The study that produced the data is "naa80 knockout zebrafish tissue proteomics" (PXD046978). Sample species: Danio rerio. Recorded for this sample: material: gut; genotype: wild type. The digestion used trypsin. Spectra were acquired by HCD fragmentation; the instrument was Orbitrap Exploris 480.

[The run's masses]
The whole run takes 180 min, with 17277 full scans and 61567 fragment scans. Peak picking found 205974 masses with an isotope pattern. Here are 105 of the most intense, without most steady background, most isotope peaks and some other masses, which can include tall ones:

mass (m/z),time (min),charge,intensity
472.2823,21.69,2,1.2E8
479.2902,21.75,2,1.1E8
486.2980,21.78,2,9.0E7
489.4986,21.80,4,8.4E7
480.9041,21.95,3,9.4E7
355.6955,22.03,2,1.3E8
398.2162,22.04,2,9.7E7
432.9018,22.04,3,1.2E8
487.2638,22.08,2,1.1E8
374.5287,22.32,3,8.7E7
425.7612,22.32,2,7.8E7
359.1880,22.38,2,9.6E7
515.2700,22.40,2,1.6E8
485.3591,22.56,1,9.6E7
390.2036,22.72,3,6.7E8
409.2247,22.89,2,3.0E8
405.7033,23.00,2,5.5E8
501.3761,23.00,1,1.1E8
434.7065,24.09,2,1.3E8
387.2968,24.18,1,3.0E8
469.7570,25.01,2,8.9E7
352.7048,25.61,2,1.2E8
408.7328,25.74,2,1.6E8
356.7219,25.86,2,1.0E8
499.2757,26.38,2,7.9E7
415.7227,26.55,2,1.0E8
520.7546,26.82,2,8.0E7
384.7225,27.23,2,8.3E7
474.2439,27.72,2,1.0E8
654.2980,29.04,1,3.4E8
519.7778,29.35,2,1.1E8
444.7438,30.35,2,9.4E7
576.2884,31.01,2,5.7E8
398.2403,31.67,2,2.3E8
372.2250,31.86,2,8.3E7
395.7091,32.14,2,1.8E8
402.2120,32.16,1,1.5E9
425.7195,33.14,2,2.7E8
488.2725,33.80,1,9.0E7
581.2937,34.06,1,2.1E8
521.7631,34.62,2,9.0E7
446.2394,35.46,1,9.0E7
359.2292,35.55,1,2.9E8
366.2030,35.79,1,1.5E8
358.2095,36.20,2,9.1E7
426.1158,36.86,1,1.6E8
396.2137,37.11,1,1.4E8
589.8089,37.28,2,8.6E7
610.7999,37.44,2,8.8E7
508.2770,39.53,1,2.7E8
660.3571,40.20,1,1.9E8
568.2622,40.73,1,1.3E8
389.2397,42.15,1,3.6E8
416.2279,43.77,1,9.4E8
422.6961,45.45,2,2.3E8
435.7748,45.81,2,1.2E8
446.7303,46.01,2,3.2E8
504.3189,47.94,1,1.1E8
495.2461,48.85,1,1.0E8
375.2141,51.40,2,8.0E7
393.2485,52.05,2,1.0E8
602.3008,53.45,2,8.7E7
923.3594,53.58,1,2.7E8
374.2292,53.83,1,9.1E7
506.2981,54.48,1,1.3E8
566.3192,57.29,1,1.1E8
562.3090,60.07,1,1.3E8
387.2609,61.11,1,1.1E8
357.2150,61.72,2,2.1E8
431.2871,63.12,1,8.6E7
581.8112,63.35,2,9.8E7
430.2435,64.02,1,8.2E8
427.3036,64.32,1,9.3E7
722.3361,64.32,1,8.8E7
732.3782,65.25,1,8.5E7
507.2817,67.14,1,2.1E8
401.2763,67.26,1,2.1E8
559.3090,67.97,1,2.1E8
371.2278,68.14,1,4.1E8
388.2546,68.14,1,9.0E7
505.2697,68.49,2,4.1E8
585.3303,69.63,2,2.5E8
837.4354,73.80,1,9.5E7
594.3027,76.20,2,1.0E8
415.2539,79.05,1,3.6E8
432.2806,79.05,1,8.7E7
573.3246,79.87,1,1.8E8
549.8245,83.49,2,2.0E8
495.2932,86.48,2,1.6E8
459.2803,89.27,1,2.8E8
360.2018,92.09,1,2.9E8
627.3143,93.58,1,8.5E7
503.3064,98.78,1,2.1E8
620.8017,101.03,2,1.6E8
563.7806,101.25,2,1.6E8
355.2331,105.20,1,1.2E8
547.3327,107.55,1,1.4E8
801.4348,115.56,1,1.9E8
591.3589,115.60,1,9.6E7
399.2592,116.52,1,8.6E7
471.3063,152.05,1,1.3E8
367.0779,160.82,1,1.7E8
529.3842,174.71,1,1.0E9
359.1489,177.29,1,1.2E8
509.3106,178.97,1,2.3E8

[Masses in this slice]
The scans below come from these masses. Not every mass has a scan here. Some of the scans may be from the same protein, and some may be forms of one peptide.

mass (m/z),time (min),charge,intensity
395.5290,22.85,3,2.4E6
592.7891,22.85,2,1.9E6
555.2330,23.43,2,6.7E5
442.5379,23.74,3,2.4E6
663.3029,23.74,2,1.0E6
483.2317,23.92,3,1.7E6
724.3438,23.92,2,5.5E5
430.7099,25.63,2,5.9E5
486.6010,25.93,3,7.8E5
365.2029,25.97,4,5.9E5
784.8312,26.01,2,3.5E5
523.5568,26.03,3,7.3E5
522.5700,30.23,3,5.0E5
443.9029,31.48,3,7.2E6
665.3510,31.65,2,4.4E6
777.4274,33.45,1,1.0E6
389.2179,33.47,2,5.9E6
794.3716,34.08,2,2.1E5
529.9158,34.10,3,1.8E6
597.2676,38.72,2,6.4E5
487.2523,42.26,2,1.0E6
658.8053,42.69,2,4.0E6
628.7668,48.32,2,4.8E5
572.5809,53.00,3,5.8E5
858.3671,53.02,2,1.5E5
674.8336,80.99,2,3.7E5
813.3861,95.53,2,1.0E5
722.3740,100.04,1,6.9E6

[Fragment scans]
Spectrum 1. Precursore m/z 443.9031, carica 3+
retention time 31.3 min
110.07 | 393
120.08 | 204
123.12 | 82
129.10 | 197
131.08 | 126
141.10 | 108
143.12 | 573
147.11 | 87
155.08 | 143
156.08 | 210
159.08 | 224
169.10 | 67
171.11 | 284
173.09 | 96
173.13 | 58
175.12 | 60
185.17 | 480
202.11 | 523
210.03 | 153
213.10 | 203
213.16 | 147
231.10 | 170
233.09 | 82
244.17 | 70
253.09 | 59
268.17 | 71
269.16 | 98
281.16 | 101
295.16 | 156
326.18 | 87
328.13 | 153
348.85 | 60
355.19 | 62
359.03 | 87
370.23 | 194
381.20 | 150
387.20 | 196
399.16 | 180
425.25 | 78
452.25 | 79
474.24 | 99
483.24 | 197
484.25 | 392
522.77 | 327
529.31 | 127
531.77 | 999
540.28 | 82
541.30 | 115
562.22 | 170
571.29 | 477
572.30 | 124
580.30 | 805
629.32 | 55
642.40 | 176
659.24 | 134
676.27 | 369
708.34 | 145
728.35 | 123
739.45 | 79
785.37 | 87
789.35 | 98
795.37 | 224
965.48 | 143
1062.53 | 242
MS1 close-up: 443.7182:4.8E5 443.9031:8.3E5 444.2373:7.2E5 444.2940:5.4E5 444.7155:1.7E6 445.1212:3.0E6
Annotated peaks: 231.10 y2 | 387.20 y3 | 484.25 y4 | 571.29 y5 | 708.34 y6 | 795.37 y7 | 965.48 y9 | 483.24 y9^2+ | 1062.53 y10 | 531.77 y10^2+ | 580.30 y11^2+ | 171.11 b2 | 268.17 b3 | 474.24 y9-H2O^2+ | 522.77 y10-H2O^2+ | 541.30 b11-H2O^2+ | 143.12 a2 | 141.10 int. AP-CO | 155.08 int. PG | 169.10 int. AP | 452.25 int. PPGLS | 110.07 imm(H)
Candidate: VAPPGLSHSPRPD - high, 99%
Source protein: Sodium/potassium-transporting ATPase subunit beta (atp1b1a, Q6NYH5)

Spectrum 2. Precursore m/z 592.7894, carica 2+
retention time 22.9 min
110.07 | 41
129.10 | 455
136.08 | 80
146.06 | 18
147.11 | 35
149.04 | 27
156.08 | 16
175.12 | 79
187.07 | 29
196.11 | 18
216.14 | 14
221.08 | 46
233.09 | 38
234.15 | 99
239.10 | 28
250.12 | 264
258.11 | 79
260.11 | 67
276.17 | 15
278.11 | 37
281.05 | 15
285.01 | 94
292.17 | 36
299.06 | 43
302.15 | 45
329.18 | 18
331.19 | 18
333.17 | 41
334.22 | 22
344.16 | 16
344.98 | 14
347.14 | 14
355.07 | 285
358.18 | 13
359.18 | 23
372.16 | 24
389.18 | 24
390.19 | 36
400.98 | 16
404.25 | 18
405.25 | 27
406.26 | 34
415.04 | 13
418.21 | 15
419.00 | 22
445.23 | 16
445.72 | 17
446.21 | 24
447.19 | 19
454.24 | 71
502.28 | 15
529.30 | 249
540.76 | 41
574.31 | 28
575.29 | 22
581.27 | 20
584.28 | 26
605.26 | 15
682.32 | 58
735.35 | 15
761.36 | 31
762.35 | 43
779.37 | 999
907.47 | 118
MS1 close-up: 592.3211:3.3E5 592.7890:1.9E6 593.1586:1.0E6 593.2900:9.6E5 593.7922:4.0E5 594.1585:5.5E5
Annotated peaks: 175.12 y1 | 418.21 y3 | 581.27 y4 | 682.32 y5 | 779.37 y6 | 390.19 y6^2+ | 907.47 y7 | 454.24 y7^2+ | 278.11 b2 | 761.36 y6-H2O | 762.35 y6-NH3 | 445.23 y7-H2O^2+ | 445.72 y7-NH3^2+ | 389.18 b3-NH3 | 250.12 a2 | 584.28 precursor-NH3^2+ | 292.17 int. YK | 605.26 int. PTYQD | 136.08 imm(Y)
Candidate: NYKPTYQDR - high, 99%
Source protein: Sodium/potassium-transporting ATPase subunit beta (atp1b1a, Q6NYH5)

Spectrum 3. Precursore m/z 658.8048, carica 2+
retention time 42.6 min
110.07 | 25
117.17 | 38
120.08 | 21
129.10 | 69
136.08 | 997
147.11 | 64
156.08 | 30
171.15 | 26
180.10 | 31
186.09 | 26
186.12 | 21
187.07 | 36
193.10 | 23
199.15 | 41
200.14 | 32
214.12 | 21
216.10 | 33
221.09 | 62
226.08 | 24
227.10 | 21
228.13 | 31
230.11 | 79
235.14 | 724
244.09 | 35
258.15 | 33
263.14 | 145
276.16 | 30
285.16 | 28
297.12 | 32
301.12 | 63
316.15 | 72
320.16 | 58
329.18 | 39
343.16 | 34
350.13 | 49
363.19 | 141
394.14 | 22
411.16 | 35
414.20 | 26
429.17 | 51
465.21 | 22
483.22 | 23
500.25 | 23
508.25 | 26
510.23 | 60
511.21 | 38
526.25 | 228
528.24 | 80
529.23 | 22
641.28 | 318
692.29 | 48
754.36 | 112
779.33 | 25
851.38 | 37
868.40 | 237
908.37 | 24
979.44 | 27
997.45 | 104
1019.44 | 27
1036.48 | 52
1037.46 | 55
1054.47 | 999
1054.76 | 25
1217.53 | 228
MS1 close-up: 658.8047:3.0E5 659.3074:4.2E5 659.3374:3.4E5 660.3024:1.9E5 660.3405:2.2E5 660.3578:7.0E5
Annotated peaks: 147.11 y1 | 276.16 y2 | 363.19 y3 | 526.25 y4 | 641.28 y5 | 754.36 y6 | 868.40 y7 | 997.45 y8 | 1054.47 y9 | 1217.53 y10 | 263.14 b2 | 320.16 b3 | 129.10 y1-H2O | 258.15 y2-H2O | 508.25 y4-H2O | 851.38 y7-NH3 | 979.44 y8-H2O | 235.14 a2 | 187.07 int. GE | 193.10 int. YG-CO | 200.14 int. NI-CO | 216.10 int. EN-CO | 221.09 int. YG | 226.08 int. EN-H2O | 228.13 int. NI | 244.09 int. EN | 301.12 int. GEN | 343.16 int. NID | 350.13 int. YGE | 414.20 int. GENI | 136.08 imm(Y)
Candidate: VYGENIDYSEK - high, 99%
Source protein: Sodium/potassium-transporting ATPase subunit beta (atp1b1a, Q6NYH5)

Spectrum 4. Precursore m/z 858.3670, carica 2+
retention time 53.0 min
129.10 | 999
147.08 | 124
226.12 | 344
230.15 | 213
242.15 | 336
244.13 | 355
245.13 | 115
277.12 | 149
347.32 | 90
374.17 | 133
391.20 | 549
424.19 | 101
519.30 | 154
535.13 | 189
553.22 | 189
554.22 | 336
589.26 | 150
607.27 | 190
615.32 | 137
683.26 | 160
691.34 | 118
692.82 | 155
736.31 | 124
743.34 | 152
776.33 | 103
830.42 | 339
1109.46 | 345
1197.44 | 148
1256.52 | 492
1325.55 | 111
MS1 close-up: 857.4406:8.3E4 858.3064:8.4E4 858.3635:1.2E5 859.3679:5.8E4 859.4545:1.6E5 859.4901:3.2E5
Annotated peaks: 391.20 y3 | 519.30 y4 | 691.34 y6 | 1109.46 y9 | 1256.52 y10 | 692.82 y11^2+ | 743.34 y12^2+ | 607.27 b5 | 736.31 b6 | 1197.44 b10 | 1325.55 b11 | 277.12 y2-NH3 | 374.17 y3-NH3 | 589.26 b5-H2O | 226.12 int. PQ | 230.15 int. TK | 244.13 int. DK
Candidate: DDTKFEEC(+57.02)GDKPQF - high, 99%
Source protein: Sodium/potassium-transporting ATPase subunit beta (atp1b1a, Q6NYH5)

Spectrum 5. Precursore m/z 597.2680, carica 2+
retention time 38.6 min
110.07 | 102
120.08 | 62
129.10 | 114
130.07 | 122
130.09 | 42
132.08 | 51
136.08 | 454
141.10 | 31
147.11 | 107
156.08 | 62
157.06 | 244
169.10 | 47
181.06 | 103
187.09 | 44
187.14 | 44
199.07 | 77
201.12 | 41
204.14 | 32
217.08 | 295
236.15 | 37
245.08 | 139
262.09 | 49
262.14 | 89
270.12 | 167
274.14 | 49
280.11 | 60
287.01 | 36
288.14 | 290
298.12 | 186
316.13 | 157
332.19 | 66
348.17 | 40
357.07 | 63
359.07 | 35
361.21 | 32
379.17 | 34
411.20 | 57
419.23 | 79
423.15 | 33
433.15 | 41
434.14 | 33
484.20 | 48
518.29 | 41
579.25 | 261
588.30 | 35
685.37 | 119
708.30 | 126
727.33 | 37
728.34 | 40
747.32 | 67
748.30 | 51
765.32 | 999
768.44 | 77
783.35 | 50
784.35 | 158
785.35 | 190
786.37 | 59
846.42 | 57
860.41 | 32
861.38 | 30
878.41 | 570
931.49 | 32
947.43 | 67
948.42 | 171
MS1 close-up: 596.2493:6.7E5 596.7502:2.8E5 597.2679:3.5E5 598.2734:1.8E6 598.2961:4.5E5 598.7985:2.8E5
Annotated peaks: 147.11 y1 | 332.19 y3 | 419.23 y4 | 579.25 y5 | 708.30 y6 | 765.32 y7 | 878.41 y8 | 316.13 b2 | 129.10 y1-H2O | 130.09 y1-NH3 | 747.32 y7-H2O | 748.30 y7-NH3 | 861.38 y8-NH3 | 298.12 b2-H2O | 411.20 b3-H2O | 288.14 a2 | 433.15 int. C(+57.02)SGQ
Candidate: EWLGEC(+57.02)SGQK - high, 99%
Source protein: Sodium/potassium-transporting ATPase subunit beta (atp1b1a, Q6NYH5)

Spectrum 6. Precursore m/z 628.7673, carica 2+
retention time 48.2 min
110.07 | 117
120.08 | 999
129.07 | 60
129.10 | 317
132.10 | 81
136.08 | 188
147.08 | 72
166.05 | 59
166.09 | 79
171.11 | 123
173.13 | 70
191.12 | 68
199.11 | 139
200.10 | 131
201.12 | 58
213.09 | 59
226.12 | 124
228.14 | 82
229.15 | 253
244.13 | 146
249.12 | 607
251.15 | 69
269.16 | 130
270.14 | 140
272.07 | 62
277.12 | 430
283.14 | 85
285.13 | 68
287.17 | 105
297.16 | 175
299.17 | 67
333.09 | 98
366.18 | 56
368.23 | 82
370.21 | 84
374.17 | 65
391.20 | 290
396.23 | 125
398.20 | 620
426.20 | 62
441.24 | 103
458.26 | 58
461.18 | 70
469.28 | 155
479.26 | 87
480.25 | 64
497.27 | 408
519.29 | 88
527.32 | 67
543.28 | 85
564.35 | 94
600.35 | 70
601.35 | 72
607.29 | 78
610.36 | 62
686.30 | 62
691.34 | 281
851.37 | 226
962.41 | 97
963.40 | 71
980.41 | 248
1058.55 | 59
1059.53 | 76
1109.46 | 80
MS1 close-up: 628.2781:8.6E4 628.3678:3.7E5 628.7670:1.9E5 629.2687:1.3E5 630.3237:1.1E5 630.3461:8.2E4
Compared with scan 4, the neutral mass is about 459.20 Da lighter. Recurring here: that scan's y3, y4, y6 and y9. Shifted by that mass: that scan's b6 to 277.12 (b2 here).
Annotated peaks: 166.09 y1 | 391.20 y3 | 519.29 y4 | 691.34 y6 | 851.37 y7 | 980.41 y8 | 1109.46 y9 | 277.12 b2 | 374.17 y3-NH3 | 962.41 y8-H2O | 249.12 a2 | 333.09 int. C(+57.02)GD | 398.20 int. GDKP | 461.18 int. C(+57.02)GDK | 120.08 imm(F)
Candidate: FEEC(+57.02)GDKPQF - high, 99%
Source protein: Sodium/potassium-transporting ATPase subunit beta (atp1b1a, Q6NYH5)

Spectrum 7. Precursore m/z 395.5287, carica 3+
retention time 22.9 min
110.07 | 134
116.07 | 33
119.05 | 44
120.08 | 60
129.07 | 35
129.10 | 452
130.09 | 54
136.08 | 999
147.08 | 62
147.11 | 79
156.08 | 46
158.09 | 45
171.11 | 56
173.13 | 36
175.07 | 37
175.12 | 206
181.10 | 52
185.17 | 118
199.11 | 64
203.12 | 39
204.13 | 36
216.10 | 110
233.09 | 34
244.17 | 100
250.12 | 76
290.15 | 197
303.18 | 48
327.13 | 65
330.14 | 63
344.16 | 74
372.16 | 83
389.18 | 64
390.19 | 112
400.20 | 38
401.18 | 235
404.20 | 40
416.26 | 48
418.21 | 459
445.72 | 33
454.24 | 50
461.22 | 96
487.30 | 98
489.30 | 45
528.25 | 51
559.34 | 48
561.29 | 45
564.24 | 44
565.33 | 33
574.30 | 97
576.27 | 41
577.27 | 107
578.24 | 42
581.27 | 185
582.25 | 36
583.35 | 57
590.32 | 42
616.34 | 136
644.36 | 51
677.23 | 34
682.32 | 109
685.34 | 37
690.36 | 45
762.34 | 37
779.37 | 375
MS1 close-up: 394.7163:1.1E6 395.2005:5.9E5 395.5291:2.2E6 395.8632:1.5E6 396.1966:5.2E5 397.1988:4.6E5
The same neutral mass as scan 2, in a different charge state and at about the same time. Recurring here: scan 2's y1, y3, y4, y5, y6, y6^2+ and y7^2+.
Annotated peaks: 175.12 y1 | 290.15 y2 | 418.21 y3 | 581.27 y4 | 682.32 y5 | 779.37 y6 | 390.19 y6^2+ | 454.24 y7^2+ | 158.09 y1-NH3 | 400.20 y3-H2O | 401.18 y3-NH3 | 564.24 y4-NH3 | 762.34 y6-NH3 | 445.72 y7-NH3^2+ | 389.18 b3-NH3 | 250.12 a2 | 171.11 int. PT-CO | 181.10 int. PT-H2O | 199.11 int. PT | 136.08 imm(Y)
Candidate: NYKPTYQDR - high, 99%
Source protein: Sodium/potassium-transporting ATPase subunit beta (atp1b1a, Q6NYH5)

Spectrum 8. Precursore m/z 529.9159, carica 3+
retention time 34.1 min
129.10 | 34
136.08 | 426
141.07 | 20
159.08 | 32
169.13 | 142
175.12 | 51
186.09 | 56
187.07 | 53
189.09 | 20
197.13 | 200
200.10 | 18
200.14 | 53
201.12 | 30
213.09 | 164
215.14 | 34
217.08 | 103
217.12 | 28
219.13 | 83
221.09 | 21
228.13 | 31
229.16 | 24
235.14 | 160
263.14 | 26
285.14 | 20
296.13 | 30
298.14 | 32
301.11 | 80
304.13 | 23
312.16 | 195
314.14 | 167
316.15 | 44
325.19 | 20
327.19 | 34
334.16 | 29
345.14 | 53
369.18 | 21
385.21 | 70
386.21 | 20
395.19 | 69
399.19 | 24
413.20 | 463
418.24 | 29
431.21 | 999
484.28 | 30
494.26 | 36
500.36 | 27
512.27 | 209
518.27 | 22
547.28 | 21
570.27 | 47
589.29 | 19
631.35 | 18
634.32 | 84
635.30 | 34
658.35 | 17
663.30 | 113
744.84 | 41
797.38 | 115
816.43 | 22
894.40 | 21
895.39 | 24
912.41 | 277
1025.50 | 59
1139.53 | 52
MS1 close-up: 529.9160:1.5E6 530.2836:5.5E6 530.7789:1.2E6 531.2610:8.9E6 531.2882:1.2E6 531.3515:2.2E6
Against scan 3, this peptide measures about 271.13 Da heavier. Recurring here: that scan's b2. Moved by the same mass: scan 3's y1 to 418.24 (y3 here), y2 to 547.28 (y4 here), y3 to 634.32 (y5 here), y4 to 797.38 (y6 here), y5 to 912.41 (y7 here).
Annotated peaks: 175.12 y1 | 418.24 y3 | 547.28 y4 | 634.32 y5 | 797.38 y6 | 399.19 y6^2+ | 912.41 y7 | 1025.50 y8 | 1139.53 y9 | 570.27 y9^2+ | 663.30 y11^2+ | 744.84 y12^2+ | 263.14 b2 | 894.40 y7-H2O | 895.39 y7-NH3 | 235.14 a2 | 301.11 int. GEN | 136.08 imm(Y)
Candidate: VYGENIDYSEKDR - high, 99%
Source protein: Sodium/potassium-transporting ATPase subunit beta (atp1b1a, Q6NYH5)

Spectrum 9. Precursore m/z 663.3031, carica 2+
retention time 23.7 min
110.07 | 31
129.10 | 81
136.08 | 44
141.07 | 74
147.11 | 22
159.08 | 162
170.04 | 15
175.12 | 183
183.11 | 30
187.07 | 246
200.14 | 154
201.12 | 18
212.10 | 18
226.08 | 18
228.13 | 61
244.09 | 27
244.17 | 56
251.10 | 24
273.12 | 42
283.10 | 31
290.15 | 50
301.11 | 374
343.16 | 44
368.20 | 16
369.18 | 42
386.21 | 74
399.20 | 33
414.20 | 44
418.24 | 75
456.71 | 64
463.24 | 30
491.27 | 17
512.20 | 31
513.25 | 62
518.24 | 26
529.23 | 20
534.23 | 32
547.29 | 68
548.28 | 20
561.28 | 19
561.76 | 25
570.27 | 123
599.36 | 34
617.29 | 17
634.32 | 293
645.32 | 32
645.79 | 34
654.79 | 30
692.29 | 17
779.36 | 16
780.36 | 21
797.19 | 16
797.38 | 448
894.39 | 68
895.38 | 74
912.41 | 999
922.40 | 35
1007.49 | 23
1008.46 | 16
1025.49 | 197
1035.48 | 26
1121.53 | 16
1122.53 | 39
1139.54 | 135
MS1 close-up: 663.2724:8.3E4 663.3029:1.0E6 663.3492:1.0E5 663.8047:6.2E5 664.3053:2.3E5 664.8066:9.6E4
Compared with scan 8, the neutral mass is about 262.13 Da lighter. Shared peaks include scan 8's y4, y5, y6, y6^2+, y7, y8, y9 and y9^2+.
Annotated peaks: 175.12 y1 | 290.15 y2 | 418.24 y3 | 547.29 y4 | 634.32 y5 | 797.38 y6 | 399.20 y6^2+ | 912.41 y7 | 456.71 y7^2+ | 1025.49 y8 | 513.25 y8^2+ | 1139.54 y9 | 570.27 y9^2+ | 187.07 b2 | 301.11 b3 | 414.20 b4 | 529.23 b5 | 692.29 b6 | 617.29 y5-NH3 | 779.36 y6-H2O | 780.36 y6-NH3 | 894.39 y7-H2O | 895.38 y7-NH3 | 1008.46 y8-NH3 | 1121.53 y9-H2O | 561.76 y9-NH3^2+ | 283.10 b3-H2O | 512.20 b5-NH3 | 159.08 a2 | 273.12 a3 | 386.21 a4 | 654.79 precursor-NH3^2+ | 200.14 int. NI-CO | 226.08 int. EN-H2O | 228.13 int. NI | 244.09 int. EN | 251.10 int. YS | 343.16 int. NID | 136.08 imm(Y)
Candidate: GENIDYSEKDR - high, 99%
Source protein: Sodium/potassium-transporting ATPase subunit beta (atp1b1a, Q6NYH5)

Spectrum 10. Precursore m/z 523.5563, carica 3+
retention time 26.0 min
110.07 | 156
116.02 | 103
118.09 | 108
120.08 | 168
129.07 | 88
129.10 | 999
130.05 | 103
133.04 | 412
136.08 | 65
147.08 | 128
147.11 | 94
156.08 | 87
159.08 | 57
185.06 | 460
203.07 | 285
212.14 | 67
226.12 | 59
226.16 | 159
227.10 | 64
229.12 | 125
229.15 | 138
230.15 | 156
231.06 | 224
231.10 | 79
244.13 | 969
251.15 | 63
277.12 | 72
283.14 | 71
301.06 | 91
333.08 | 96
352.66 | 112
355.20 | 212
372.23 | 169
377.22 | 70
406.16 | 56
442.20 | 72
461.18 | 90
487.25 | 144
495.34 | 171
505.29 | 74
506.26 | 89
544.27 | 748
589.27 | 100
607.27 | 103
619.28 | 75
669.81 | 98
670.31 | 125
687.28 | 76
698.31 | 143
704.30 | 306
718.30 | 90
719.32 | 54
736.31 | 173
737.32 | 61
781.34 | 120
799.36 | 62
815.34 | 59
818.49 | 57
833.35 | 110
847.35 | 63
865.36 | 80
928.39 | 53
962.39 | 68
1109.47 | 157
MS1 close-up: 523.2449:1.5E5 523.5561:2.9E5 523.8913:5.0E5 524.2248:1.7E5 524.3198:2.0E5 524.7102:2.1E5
Against scan 4, this peptide measures about 147.07 Da lighter. The peaks in common include that scan's b5 and b6. Moved by the same mass: that scan's y3 to 244.13 (y2 here), y4 to 372.23 (y3 here), y6 to 544.27 (y5 here), y9 to 962.39 (y8 here), y10 to 1109.47 (y9 here).
Annotated peaks: 147.08 y1 | 244.13 y2 | 372.23 y3 | 487.25 y4 | 544.27 y5 | 704.30 y6 | 352.66 y6^2+ | 833.35 y7 | 962.39 y8 | 1109.47 y9 | 619.28 y10^2+ | 669.81 y11^2+ | 231.06 b2 | 607.27 b5 | 736.31 b6 | 865.36 b7 | 129.07 y1-H2O | 130.05 y1-NH3 | 226.12 y2-H2O | 227.10 y2-NH3 | 355.20 y3-NH3 | 687.28 y6-NH3 | 815.34 y7-H2O | 442.20 b4-H2O | 589.27 b5-H2O | 718.30 b6-H2O | 847.35 b7-H2O | 203.07 a2 | 212.14 int. TK-H2O | 226.16 int. KP | 230.15 int. TK | 277.12 int. FE | 333.08 int. C(+57.02)GD | 377.22 int. TKF | 406.16 int. FEE | 461.18 int. C(+57.02)GDK | 506.26 int. TKFE | 120.08 imm(F) | 133.04 imm(C(cam)) | 670.31 y11^2+ M+1
Candidate: DDTKFEEC(+57.02)GDKPQ - high, 99%
Source protein: Sodium/potassium-transporting ATPase subunit beta (atp1b1a, Q6NYH5)

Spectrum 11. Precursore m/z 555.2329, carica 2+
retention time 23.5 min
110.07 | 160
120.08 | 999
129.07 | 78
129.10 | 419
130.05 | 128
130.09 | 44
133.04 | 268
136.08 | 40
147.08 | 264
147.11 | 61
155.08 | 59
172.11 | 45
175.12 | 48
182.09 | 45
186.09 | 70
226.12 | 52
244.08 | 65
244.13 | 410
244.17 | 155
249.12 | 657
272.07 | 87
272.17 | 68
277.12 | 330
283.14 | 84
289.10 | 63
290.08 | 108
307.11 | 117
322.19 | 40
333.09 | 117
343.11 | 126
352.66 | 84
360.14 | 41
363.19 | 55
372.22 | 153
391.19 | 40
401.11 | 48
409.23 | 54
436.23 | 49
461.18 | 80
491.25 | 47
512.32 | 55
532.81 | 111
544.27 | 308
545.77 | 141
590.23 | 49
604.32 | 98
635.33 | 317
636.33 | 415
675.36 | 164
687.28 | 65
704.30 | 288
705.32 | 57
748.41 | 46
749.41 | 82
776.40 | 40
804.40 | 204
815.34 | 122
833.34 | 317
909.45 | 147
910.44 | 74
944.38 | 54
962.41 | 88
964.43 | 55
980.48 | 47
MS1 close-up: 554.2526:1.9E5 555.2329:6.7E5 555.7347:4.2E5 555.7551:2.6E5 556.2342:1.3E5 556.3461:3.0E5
Compared with scan 6, this peptide measures about 147.07 Da lighter. Shared peaks include scan 6's b2. Shifted by that mass: scan 6's y3 to 244.13 (y2 here), y4 to 372.22 (y3 here), y6 to 544.27 (y5 here), y7 to 704.30 (y6 here), y8 to 833.34 (y7 here).
Annotated peaks: 147.08 y1 | 244.13 y2 | 372.22 y3 | 544.27 y5 | 704.30 y6 | 352.66 y6^2+ | 833.34 y7 | 277.12 b2 | 129.07 y1-H2O | 130.05 y1-NH3 | 226.12 y2-H2O | 687.28 y6-NH3 | 815.34 y7-H2O | 944.38 y8-H2O | 249.12 a2 | 272.07 int. EC(+57.02)-H2O | 290.08 int. EC(+57.02) | 333.09 int. C(+57.02)GD | 461.18 int. C(+57.02)GDK | 120.08 imm(F) | 133.04 imm(C(cam))
Candidate: FEEC(+57.02)GDKPQ - high, 99%
Source protein: Sodium/potassium-transporting ATPase subunit beta (atp1b1a, Q6NYH5)

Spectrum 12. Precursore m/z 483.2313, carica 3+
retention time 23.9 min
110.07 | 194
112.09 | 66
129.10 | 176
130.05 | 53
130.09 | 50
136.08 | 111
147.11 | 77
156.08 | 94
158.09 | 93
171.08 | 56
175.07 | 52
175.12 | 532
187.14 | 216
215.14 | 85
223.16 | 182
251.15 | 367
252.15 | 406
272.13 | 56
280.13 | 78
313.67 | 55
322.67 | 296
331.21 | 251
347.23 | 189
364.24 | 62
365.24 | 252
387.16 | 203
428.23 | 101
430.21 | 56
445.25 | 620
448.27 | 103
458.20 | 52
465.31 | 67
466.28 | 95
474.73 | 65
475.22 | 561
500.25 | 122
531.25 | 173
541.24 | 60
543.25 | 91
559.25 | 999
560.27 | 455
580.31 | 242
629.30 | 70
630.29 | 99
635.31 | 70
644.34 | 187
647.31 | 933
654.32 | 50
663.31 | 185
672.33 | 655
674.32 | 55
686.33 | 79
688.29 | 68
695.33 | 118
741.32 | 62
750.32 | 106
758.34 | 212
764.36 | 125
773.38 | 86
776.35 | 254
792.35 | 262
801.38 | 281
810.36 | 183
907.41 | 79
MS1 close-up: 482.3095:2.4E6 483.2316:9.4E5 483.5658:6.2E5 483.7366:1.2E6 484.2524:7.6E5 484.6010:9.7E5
Annotated peaks: 175.12 y1 | 331.21 y3 | 445.25 y4 | 647.31 y6 | 776.35 y7 | 430.21 b4 | 559.25 b5 | 280.13 b5^2+ | 672.33 b6 | 801.38 b7 | 158.09 y1-NH3 | 428.23 y4-NH3 | 543.25 y5-NH3 | 629.30 y6-H2O | 630.29 y6-NH3 | 758.34 y7-H2O | 541.24 b5-H2O | 654.32 b6-H2O | 531.25 a5 | 644.34 a6 | 773.38 a7 | 272.13 int. DR | 458.20 int. DRGE | 112.09 imm(R-NH3)
Candidate: TDRGELESDNGVR - high, 99%
Source protein: Sodium/potassium-transporting ATPase subunit beta (atp1b1a, Q6NYH5)

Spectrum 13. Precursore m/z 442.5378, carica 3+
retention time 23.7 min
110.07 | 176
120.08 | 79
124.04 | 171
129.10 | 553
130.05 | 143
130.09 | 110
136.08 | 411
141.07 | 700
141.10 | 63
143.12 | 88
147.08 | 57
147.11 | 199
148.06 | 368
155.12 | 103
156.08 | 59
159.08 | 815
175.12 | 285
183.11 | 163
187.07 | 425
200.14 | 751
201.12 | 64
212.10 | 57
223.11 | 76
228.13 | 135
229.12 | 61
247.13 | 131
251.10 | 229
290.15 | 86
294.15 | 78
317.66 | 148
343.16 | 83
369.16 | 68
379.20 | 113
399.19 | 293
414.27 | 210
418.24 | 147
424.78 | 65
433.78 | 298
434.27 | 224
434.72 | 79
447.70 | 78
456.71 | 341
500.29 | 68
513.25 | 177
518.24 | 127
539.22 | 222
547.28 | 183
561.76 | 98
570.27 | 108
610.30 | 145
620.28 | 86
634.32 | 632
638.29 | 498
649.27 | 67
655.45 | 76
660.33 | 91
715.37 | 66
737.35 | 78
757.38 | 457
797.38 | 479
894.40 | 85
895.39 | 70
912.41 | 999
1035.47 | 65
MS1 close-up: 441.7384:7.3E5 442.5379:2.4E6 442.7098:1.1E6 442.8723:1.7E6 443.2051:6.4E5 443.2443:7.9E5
Same neutral mass as scan 9, in a different charge state and at about the same time. Shared peaks include scan 9's y4, y5, y6, y6^2+, y7, y7^2+, y8^2+ and y9^2+.
Annotated peaks: 175.12 y1 | 290.15 y2 | 418.24 y3 | 547.28 y4 | 634.32 y5 | 317.66 y5^2+ | 797.38 y6 | 399.19 y6^2+ | 912.41 y7 | 456.71 y7^2+ | 513.25 y8^2+ | 570.27 y9^2+ | 187.07 b2 | 894.40 y7-H2O | 895.39 y7-NH3 | 447.70 y7-H2O^2+ | 561.76 y9-NH3^2+ | 159.08 a2 | 200.14 int. NI-CO | 201.12 int. ID-CO | 223.11 int. YS-CO | 228.13 int. NI | 229.12 int. ID | 251.10 int. YS | 343.16 int. NID | 136.08 imm(Y)
Candidate: GENIDYSEKDR - high, 99%
Source protein: Sodium/potassium-transporting ATPase subunit beta (atp1b1a, Q6NYH5)

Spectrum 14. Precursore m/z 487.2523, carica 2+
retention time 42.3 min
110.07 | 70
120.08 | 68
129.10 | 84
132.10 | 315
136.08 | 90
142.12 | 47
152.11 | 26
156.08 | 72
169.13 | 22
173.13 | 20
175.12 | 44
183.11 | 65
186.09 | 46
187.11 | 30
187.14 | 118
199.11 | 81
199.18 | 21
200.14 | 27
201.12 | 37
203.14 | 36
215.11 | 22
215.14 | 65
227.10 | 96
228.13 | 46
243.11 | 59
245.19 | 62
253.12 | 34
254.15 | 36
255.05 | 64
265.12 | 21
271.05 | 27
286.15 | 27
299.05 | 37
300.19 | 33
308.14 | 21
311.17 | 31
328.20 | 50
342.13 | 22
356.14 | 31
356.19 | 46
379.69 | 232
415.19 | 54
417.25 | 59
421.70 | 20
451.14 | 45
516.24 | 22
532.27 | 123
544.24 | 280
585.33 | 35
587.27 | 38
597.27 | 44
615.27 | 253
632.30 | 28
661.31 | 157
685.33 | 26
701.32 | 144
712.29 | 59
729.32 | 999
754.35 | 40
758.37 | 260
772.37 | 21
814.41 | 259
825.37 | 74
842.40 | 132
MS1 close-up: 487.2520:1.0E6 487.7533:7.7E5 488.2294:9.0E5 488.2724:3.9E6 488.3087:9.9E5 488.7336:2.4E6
Annotated peaks: 132.10 y1 | 245.19 y2 | 286.15 b2 | 415.19 b3 | 544.24 b4 | 615.27 b5 | 308.14 b5^2+ | 729.32 b6 | 842.40 b7 | 421.70 b7^2+ | 597.27 b5-H2O | 712.29 b6-NH3 | 825.37 b7-NH3 | 516.24 a4 | 587.27 a5 | 701.32 a6 | 814.41 a7 | 186.09 int. AN | 200.14 int. NL-CO | 228.13 int. NL
Candidate: REEEANLL - high, 99%
Source protein: Sodium/potassium-transporting ATPase subunit beta (atp1b1a, Q6NYH5)

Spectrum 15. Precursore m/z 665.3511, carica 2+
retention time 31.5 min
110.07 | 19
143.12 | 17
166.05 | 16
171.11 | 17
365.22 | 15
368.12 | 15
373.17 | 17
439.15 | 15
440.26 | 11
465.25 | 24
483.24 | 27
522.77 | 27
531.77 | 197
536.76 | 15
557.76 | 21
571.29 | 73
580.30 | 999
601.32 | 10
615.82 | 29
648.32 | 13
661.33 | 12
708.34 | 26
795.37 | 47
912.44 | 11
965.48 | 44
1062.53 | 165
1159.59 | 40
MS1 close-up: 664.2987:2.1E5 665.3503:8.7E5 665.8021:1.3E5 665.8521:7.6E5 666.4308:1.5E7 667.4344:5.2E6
Same neutral mass as scan 1, in a different charge state and at about the same time. Recurring here: scan 1's y5, y6, y7, y9, y9^2+, y10, y10^2+ and y11^2+.
Annotated peaks: 571.29 y5 | 708.34 y6 | 795.37 y7 | 965.48 y9 | 483.24 y9^2+ | 1062.53 y10 | 531.77 y10^2+ | 1159.59 y11 | 580.30 y11^2+ | 615.82 y12^2+ | 171.11 b2 | 365.22 b4 | 143.12 a2 | 110.07 imm(H)
Candidate: VAPPGLSHSPRPD - high, 99%
Source protein: Sodium/potassium-transporting ATPase subunit beta (atp1b1a, Q6NYH5)

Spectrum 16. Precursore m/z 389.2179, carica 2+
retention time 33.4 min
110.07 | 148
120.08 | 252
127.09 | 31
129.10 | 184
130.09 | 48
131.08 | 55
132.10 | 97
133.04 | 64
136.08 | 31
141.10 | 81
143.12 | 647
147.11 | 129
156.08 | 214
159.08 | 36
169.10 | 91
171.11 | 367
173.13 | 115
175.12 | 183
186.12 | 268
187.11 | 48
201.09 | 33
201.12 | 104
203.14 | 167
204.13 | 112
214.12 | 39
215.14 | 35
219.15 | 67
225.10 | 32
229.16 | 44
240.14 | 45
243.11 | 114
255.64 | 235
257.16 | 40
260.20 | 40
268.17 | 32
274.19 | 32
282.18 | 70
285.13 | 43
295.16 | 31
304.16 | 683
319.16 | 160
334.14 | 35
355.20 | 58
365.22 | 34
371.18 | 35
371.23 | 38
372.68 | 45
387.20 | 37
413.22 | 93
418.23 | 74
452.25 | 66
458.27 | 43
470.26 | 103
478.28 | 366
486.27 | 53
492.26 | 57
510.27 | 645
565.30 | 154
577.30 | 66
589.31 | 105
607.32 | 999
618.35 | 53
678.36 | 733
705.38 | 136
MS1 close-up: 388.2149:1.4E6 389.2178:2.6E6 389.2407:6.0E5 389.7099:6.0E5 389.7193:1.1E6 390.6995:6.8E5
Compared with scan 1, the neutral mass is about 552.27 Da lighter. The peaks in common include scan 1's b2 and b3. Shifted by that mass, divided by the ion's charge: that scan's y6 to 156.08 (y1 here), y7 to 243.11 (y2 here), y9 to 413.22 (y4 here), y10 to 510.27 (y5 here), y10^2+ to 255.64 (y5^2+ here).
Annotated peaks: 156.08 y1 | 243.11 y2 | 413.22 y4 | 510.27 y5 | 255.64 y5^2+ | 607.32 y6 | 304.16 y6^2+ | 678.36 y7 | 171.11 b2 | 268.17 b3 | 365.22 b4 | 225.10 y2-H2O | 492.26 y5-H2O | 589.31 y6-H2O | 295.16 y6-H2O^2+ | 143.12 a2 | 141.10 int. AP-CO | 169.10 int. AP | 173.13 int. LS-CO | 201.12 int. LS | 355.20 int. PGLS | 452.25 int. PPGLS | 110.07 imm(H)
Candidate: VAPPGLSH - high, 99%
Source protein: Sodium/potassium-transporting ATPase subunit beta (atp1b1a, Q6NYH5)

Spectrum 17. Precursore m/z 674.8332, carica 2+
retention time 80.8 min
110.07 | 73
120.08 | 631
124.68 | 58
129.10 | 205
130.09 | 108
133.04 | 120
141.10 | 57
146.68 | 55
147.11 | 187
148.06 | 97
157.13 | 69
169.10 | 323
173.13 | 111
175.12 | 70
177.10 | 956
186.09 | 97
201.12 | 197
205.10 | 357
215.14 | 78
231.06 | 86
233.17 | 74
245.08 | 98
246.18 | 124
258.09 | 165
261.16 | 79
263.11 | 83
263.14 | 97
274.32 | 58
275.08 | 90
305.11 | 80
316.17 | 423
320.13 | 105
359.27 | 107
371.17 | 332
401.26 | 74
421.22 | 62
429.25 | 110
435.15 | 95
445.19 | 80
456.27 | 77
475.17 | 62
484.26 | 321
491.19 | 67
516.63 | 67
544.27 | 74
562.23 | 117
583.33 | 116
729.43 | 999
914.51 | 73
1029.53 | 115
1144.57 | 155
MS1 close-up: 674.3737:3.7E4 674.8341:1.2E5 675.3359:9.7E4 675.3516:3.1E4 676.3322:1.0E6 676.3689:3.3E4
Annotated peaks: 147.11 y1 | 246.18 y2 | 359.27 y3 | 729.43 y6 | 429.25 y7^2+ | 914.51 y8 | 1029.53 y9 | 1144.57 y10 | 205.10 b2 | 320.13 b3 | 435.15 b4 | 129.10 y1-H2O | 130.09 y1-NH3 | 177.10 a2 | 186.09 int. GQ | 231.06 int. DD | 258.09 int. PC(+57.02) | 371.17 int. PC(+57.02)L | 484.26 int. PC(+57.02)LI | 120.08 imm(F) | 133.04 imm(C(cam))
Candidate: GFDDGQPC(+57.02)LIVK - high, 99%
Source protein: Sodium/potassium-transporting ATPase subunit beta (atp1b1a, Q6NYH5)

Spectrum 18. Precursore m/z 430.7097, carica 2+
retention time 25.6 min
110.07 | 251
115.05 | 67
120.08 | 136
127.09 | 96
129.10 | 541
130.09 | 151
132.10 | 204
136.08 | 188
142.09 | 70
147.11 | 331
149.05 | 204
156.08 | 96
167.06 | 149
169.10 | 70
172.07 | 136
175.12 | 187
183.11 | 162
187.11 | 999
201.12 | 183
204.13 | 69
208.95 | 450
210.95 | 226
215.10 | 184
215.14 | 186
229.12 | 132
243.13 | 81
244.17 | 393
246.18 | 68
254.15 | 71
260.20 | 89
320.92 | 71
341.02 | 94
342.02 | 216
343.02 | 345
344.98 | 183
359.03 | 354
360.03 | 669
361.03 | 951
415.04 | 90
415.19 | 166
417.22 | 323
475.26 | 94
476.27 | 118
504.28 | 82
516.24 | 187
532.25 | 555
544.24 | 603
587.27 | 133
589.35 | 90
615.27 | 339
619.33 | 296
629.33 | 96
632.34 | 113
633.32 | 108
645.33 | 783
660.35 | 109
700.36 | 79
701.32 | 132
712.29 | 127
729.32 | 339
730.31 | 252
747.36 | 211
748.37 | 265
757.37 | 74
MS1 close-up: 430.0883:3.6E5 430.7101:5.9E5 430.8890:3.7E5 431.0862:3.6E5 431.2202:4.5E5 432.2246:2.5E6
Annotated peaks: 132.10 y1 | 415.19 b3 | 544.24 b4 | 615.27 b5 | 729.32 b6 | 229.12 y2-NH3 | 712.29 b6-NH3 | 516.24 a4 | 701.32 a6
Candidate: REEEANL - low, 50%
Source protein: Sodium/potassium-transporting ATPase subunit beta (atp1b1a, Q6NYH5), if the peptide is right

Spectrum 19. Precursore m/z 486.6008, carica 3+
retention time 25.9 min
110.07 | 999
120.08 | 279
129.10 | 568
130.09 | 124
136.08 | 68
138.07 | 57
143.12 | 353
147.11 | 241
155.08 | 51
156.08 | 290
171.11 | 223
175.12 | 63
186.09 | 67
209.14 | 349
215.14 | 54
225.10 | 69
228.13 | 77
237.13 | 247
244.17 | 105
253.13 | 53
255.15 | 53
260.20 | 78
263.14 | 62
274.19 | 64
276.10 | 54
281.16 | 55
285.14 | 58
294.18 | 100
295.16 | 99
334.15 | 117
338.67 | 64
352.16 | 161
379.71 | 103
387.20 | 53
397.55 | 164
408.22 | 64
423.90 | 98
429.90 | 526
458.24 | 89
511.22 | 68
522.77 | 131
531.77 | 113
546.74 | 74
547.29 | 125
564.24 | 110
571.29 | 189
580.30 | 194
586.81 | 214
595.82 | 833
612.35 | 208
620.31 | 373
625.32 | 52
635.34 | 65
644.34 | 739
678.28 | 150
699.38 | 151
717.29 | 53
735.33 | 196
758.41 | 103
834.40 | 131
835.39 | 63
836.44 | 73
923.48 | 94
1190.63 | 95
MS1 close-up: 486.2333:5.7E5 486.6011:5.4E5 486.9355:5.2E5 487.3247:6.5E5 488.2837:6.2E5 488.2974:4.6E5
Against scan 15, this peptide measures about 128.09 Da heavier. The peaks in common include that scan's b2. Moved by the same mass, divided by the ion's charge: scan 15's y5 to 699.38 (y6 here), y6 to 836.44 (y7 here), y7 to 923.48 (y8 here), y9^2+ to 547.29 (y10^2+ here), y10 to 1190.63 (y11 here).
Annotated peaks: 147.11 y1 | 612.35 y5 | 699.38 y6 | 836.44 y7 | 923.48 y8 | 547.29 y10^2+ | 1190.63 y11 | 595.82 y11^2+ | 397.55 y11^3+ | 644.34 y12^2+ | 429.90 y12^3+ | 171.11 b2 | 129.10 y1-H2O | 130.09 y1-NH3 | 586.81 y11-H2O^2+ | 635.34 y12-H2O^2+ | 143.12 a2 | 155.08 int. PG | 225.10 int. SH | 110.07 imm(H)
Candidate: VAPPGLSHSPRPDK - high, 99%
Source protein: Sodium/potassium-transporting ATPase subunit beta (atp1b1a, Q6NYH5)

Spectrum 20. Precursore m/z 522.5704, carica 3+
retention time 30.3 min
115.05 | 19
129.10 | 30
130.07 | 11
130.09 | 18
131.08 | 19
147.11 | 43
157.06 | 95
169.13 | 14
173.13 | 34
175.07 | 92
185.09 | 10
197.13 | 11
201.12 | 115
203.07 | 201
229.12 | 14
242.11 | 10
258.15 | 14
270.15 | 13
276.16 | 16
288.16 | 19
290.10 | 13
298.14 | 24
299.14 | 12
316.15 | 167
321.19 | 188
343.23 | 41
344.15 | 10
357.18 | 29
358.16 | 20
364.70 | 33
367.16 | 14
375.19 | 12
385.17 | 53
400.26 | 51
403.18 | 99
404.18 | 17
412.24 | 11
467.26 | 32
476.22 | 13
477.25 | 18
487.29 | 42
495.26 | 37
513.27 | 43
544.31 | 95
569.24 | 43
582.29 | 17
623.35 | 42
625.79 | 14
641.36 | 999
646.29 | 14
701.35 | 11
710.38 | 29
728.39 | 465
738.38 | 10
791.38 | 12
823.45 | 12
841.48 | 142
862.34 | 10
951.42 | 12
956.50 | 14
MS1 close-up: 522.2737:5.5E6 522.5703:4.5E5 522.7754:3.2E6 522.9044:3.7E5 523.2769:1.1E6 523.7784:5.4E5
Compared with scan 5, the neutral mass is about 372.17 Da heavier. The peaks in common include that scan's y1. Moved by the same mass: scan 5's y4 to 791.38 (y7 here), y5 to 951.42 (y8 here).
Annotated peaks: 147.11 y1 | 276.16 y2 | 791.38 y7 | 951.42 y8 | 476.22 y8^2+ | 569.24 y10^2+ | 625.79 y11^2+ | 862.34 b7 | 129.10 y1-H2O | 130.09 y1-NH3 | 258.15 y2-H2O | 130.07 y2-NH3^2+
Candidate: EWLGEC(+57.02)SGQKDEK - fairly high, 90%
Source protein: Sodium/potassium-transporting ATPase subunit beta (atp1b1a, Q6NYH5)

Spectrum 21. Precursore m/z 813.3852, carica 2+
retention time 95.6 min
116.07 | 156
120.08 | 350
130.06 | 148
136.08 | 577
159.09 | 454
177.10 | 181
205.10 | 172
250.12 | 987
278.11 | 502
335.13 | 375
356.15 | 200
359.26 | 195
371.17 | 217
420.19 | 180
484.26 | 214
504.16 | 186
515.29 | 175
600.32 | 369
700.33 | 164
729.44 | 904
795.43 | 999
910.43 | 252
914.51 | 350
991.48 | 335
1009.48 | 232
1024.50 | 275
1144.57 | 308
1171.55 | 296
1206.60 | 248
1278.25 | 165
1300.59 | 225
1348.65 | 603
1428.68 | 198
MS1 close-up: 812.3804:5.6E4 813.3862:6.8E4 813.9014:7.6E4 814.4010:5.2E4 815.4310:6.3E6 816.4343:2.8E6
Compared with scan 17, this peptide measures about 277.10 Da heavier. The peaks in common include scan 17's y3, y6, y8 and y10.
Annotated peaks: 359.26 y3 | 729.44 y6 | 914.51 y8 | 1144.57 y10 | 1348.65 y12 | 278.11 b2 | 335.13 b3 | 250.12 a2 | 177.10 int. GF-CO | 205.10 int. GF | 371.17 int. PC(+57.02)L | 484.26 int. PC(+57.02)LI | 120.08 imm(F) | 136.08 imm(Y)
Candidate: NYGFDDGQPC(+57.02)LIVK - fairly high, 85%
Source protein: Sodium/potassium-transporting ATPase subunit beta (atp1b1a, Q6NYH5)

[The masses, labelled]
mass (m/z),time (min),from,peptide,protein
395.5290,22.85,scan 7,NYKPTYQDR,atp1b1a
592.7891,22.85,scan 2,NYKPTYQDR,atp1b1a
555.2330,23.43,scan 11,FEEC(+57.02)GDKPQ,atp1b1a
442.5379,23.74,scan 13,GENIDYSEKDR,atp1b1a
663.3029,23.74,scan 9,GENIDYSEKDR,atp1b1a
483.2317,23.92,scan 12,TDRGELESDNGVR,atp1b1a
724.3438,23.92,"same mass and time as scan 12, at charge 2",TDRGELESDNGVR,atp1b1a
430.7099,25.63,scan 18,REEEANL (only a guess),"atp1b1a, if the peptide is right"
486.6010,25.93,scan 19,VAPPGLSHSPRPDK,atp1b1a
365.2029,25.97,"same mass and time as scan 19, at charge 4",VAPPGLSHSPRPDK,atp1b1a
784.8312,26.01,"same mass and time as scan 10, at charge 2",DDTKFEEC(+57.02)GDKPQ,atp1b1a
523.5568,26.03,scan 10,DDTKFEEC(+57.02)GDKPQ,atp1b1a
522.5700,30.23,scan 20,EWLGEC(+57.02)SGQKDEK,atp1b1a
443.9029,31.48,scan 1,VAPPGLSHSPRPD,atp1b1a
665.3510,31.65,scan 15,VAPPGLSHSPRPD,atp1b1a
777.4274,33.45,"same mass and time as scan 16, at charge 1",VAPPGLSH,atp1b1a
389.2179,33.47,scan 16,VAPPGLSH,atp1b1a
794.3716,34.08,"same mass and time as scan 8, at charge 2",VYGENIDYSEKDR,atp1b1a
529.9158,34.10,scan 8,VYGENIDYSEKDR,atp1b1a
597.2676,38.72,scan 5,EWLGEC(+57.02)SGQK,atp1b1a
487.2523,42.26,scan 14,REEEANLL,atp1b1a
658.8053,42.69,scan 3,VYGENIDYSEK,atp1b1a
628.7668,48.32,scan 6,FEEC(+57.02)GDKPQF,atp1b1a
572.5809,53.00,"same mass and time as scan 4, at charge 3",DDTKFEEC(+57.02)GDKPQF,atp1b1a
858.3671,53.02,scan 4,DDTKFEEC(+57.02)GDKPQF,atp1b1a
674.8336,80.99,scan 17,GFDDGQPC(+57.02)LIVK,atp1b1a
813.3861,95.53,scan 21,NYGFDDGQPC(+57.02)LIVK,atp1b1a
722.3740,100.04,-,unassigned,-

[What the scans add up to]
- Scans 1, 2, 3, 4, 5, 6, 7, 8, 9, 10, 11, 12, 13, 14, 15, 16, 17, 19, 20 and 21: 17 peptides of Sodium/potassium-transporting ATPase subunit beta (atp1b1a, Q6NYH5). These scans cover residues 62-84, 118-131, 133-145, 153-165, 168-181, 220-227 and 279-291 of its 306 residues. Scan 18 may belong here too.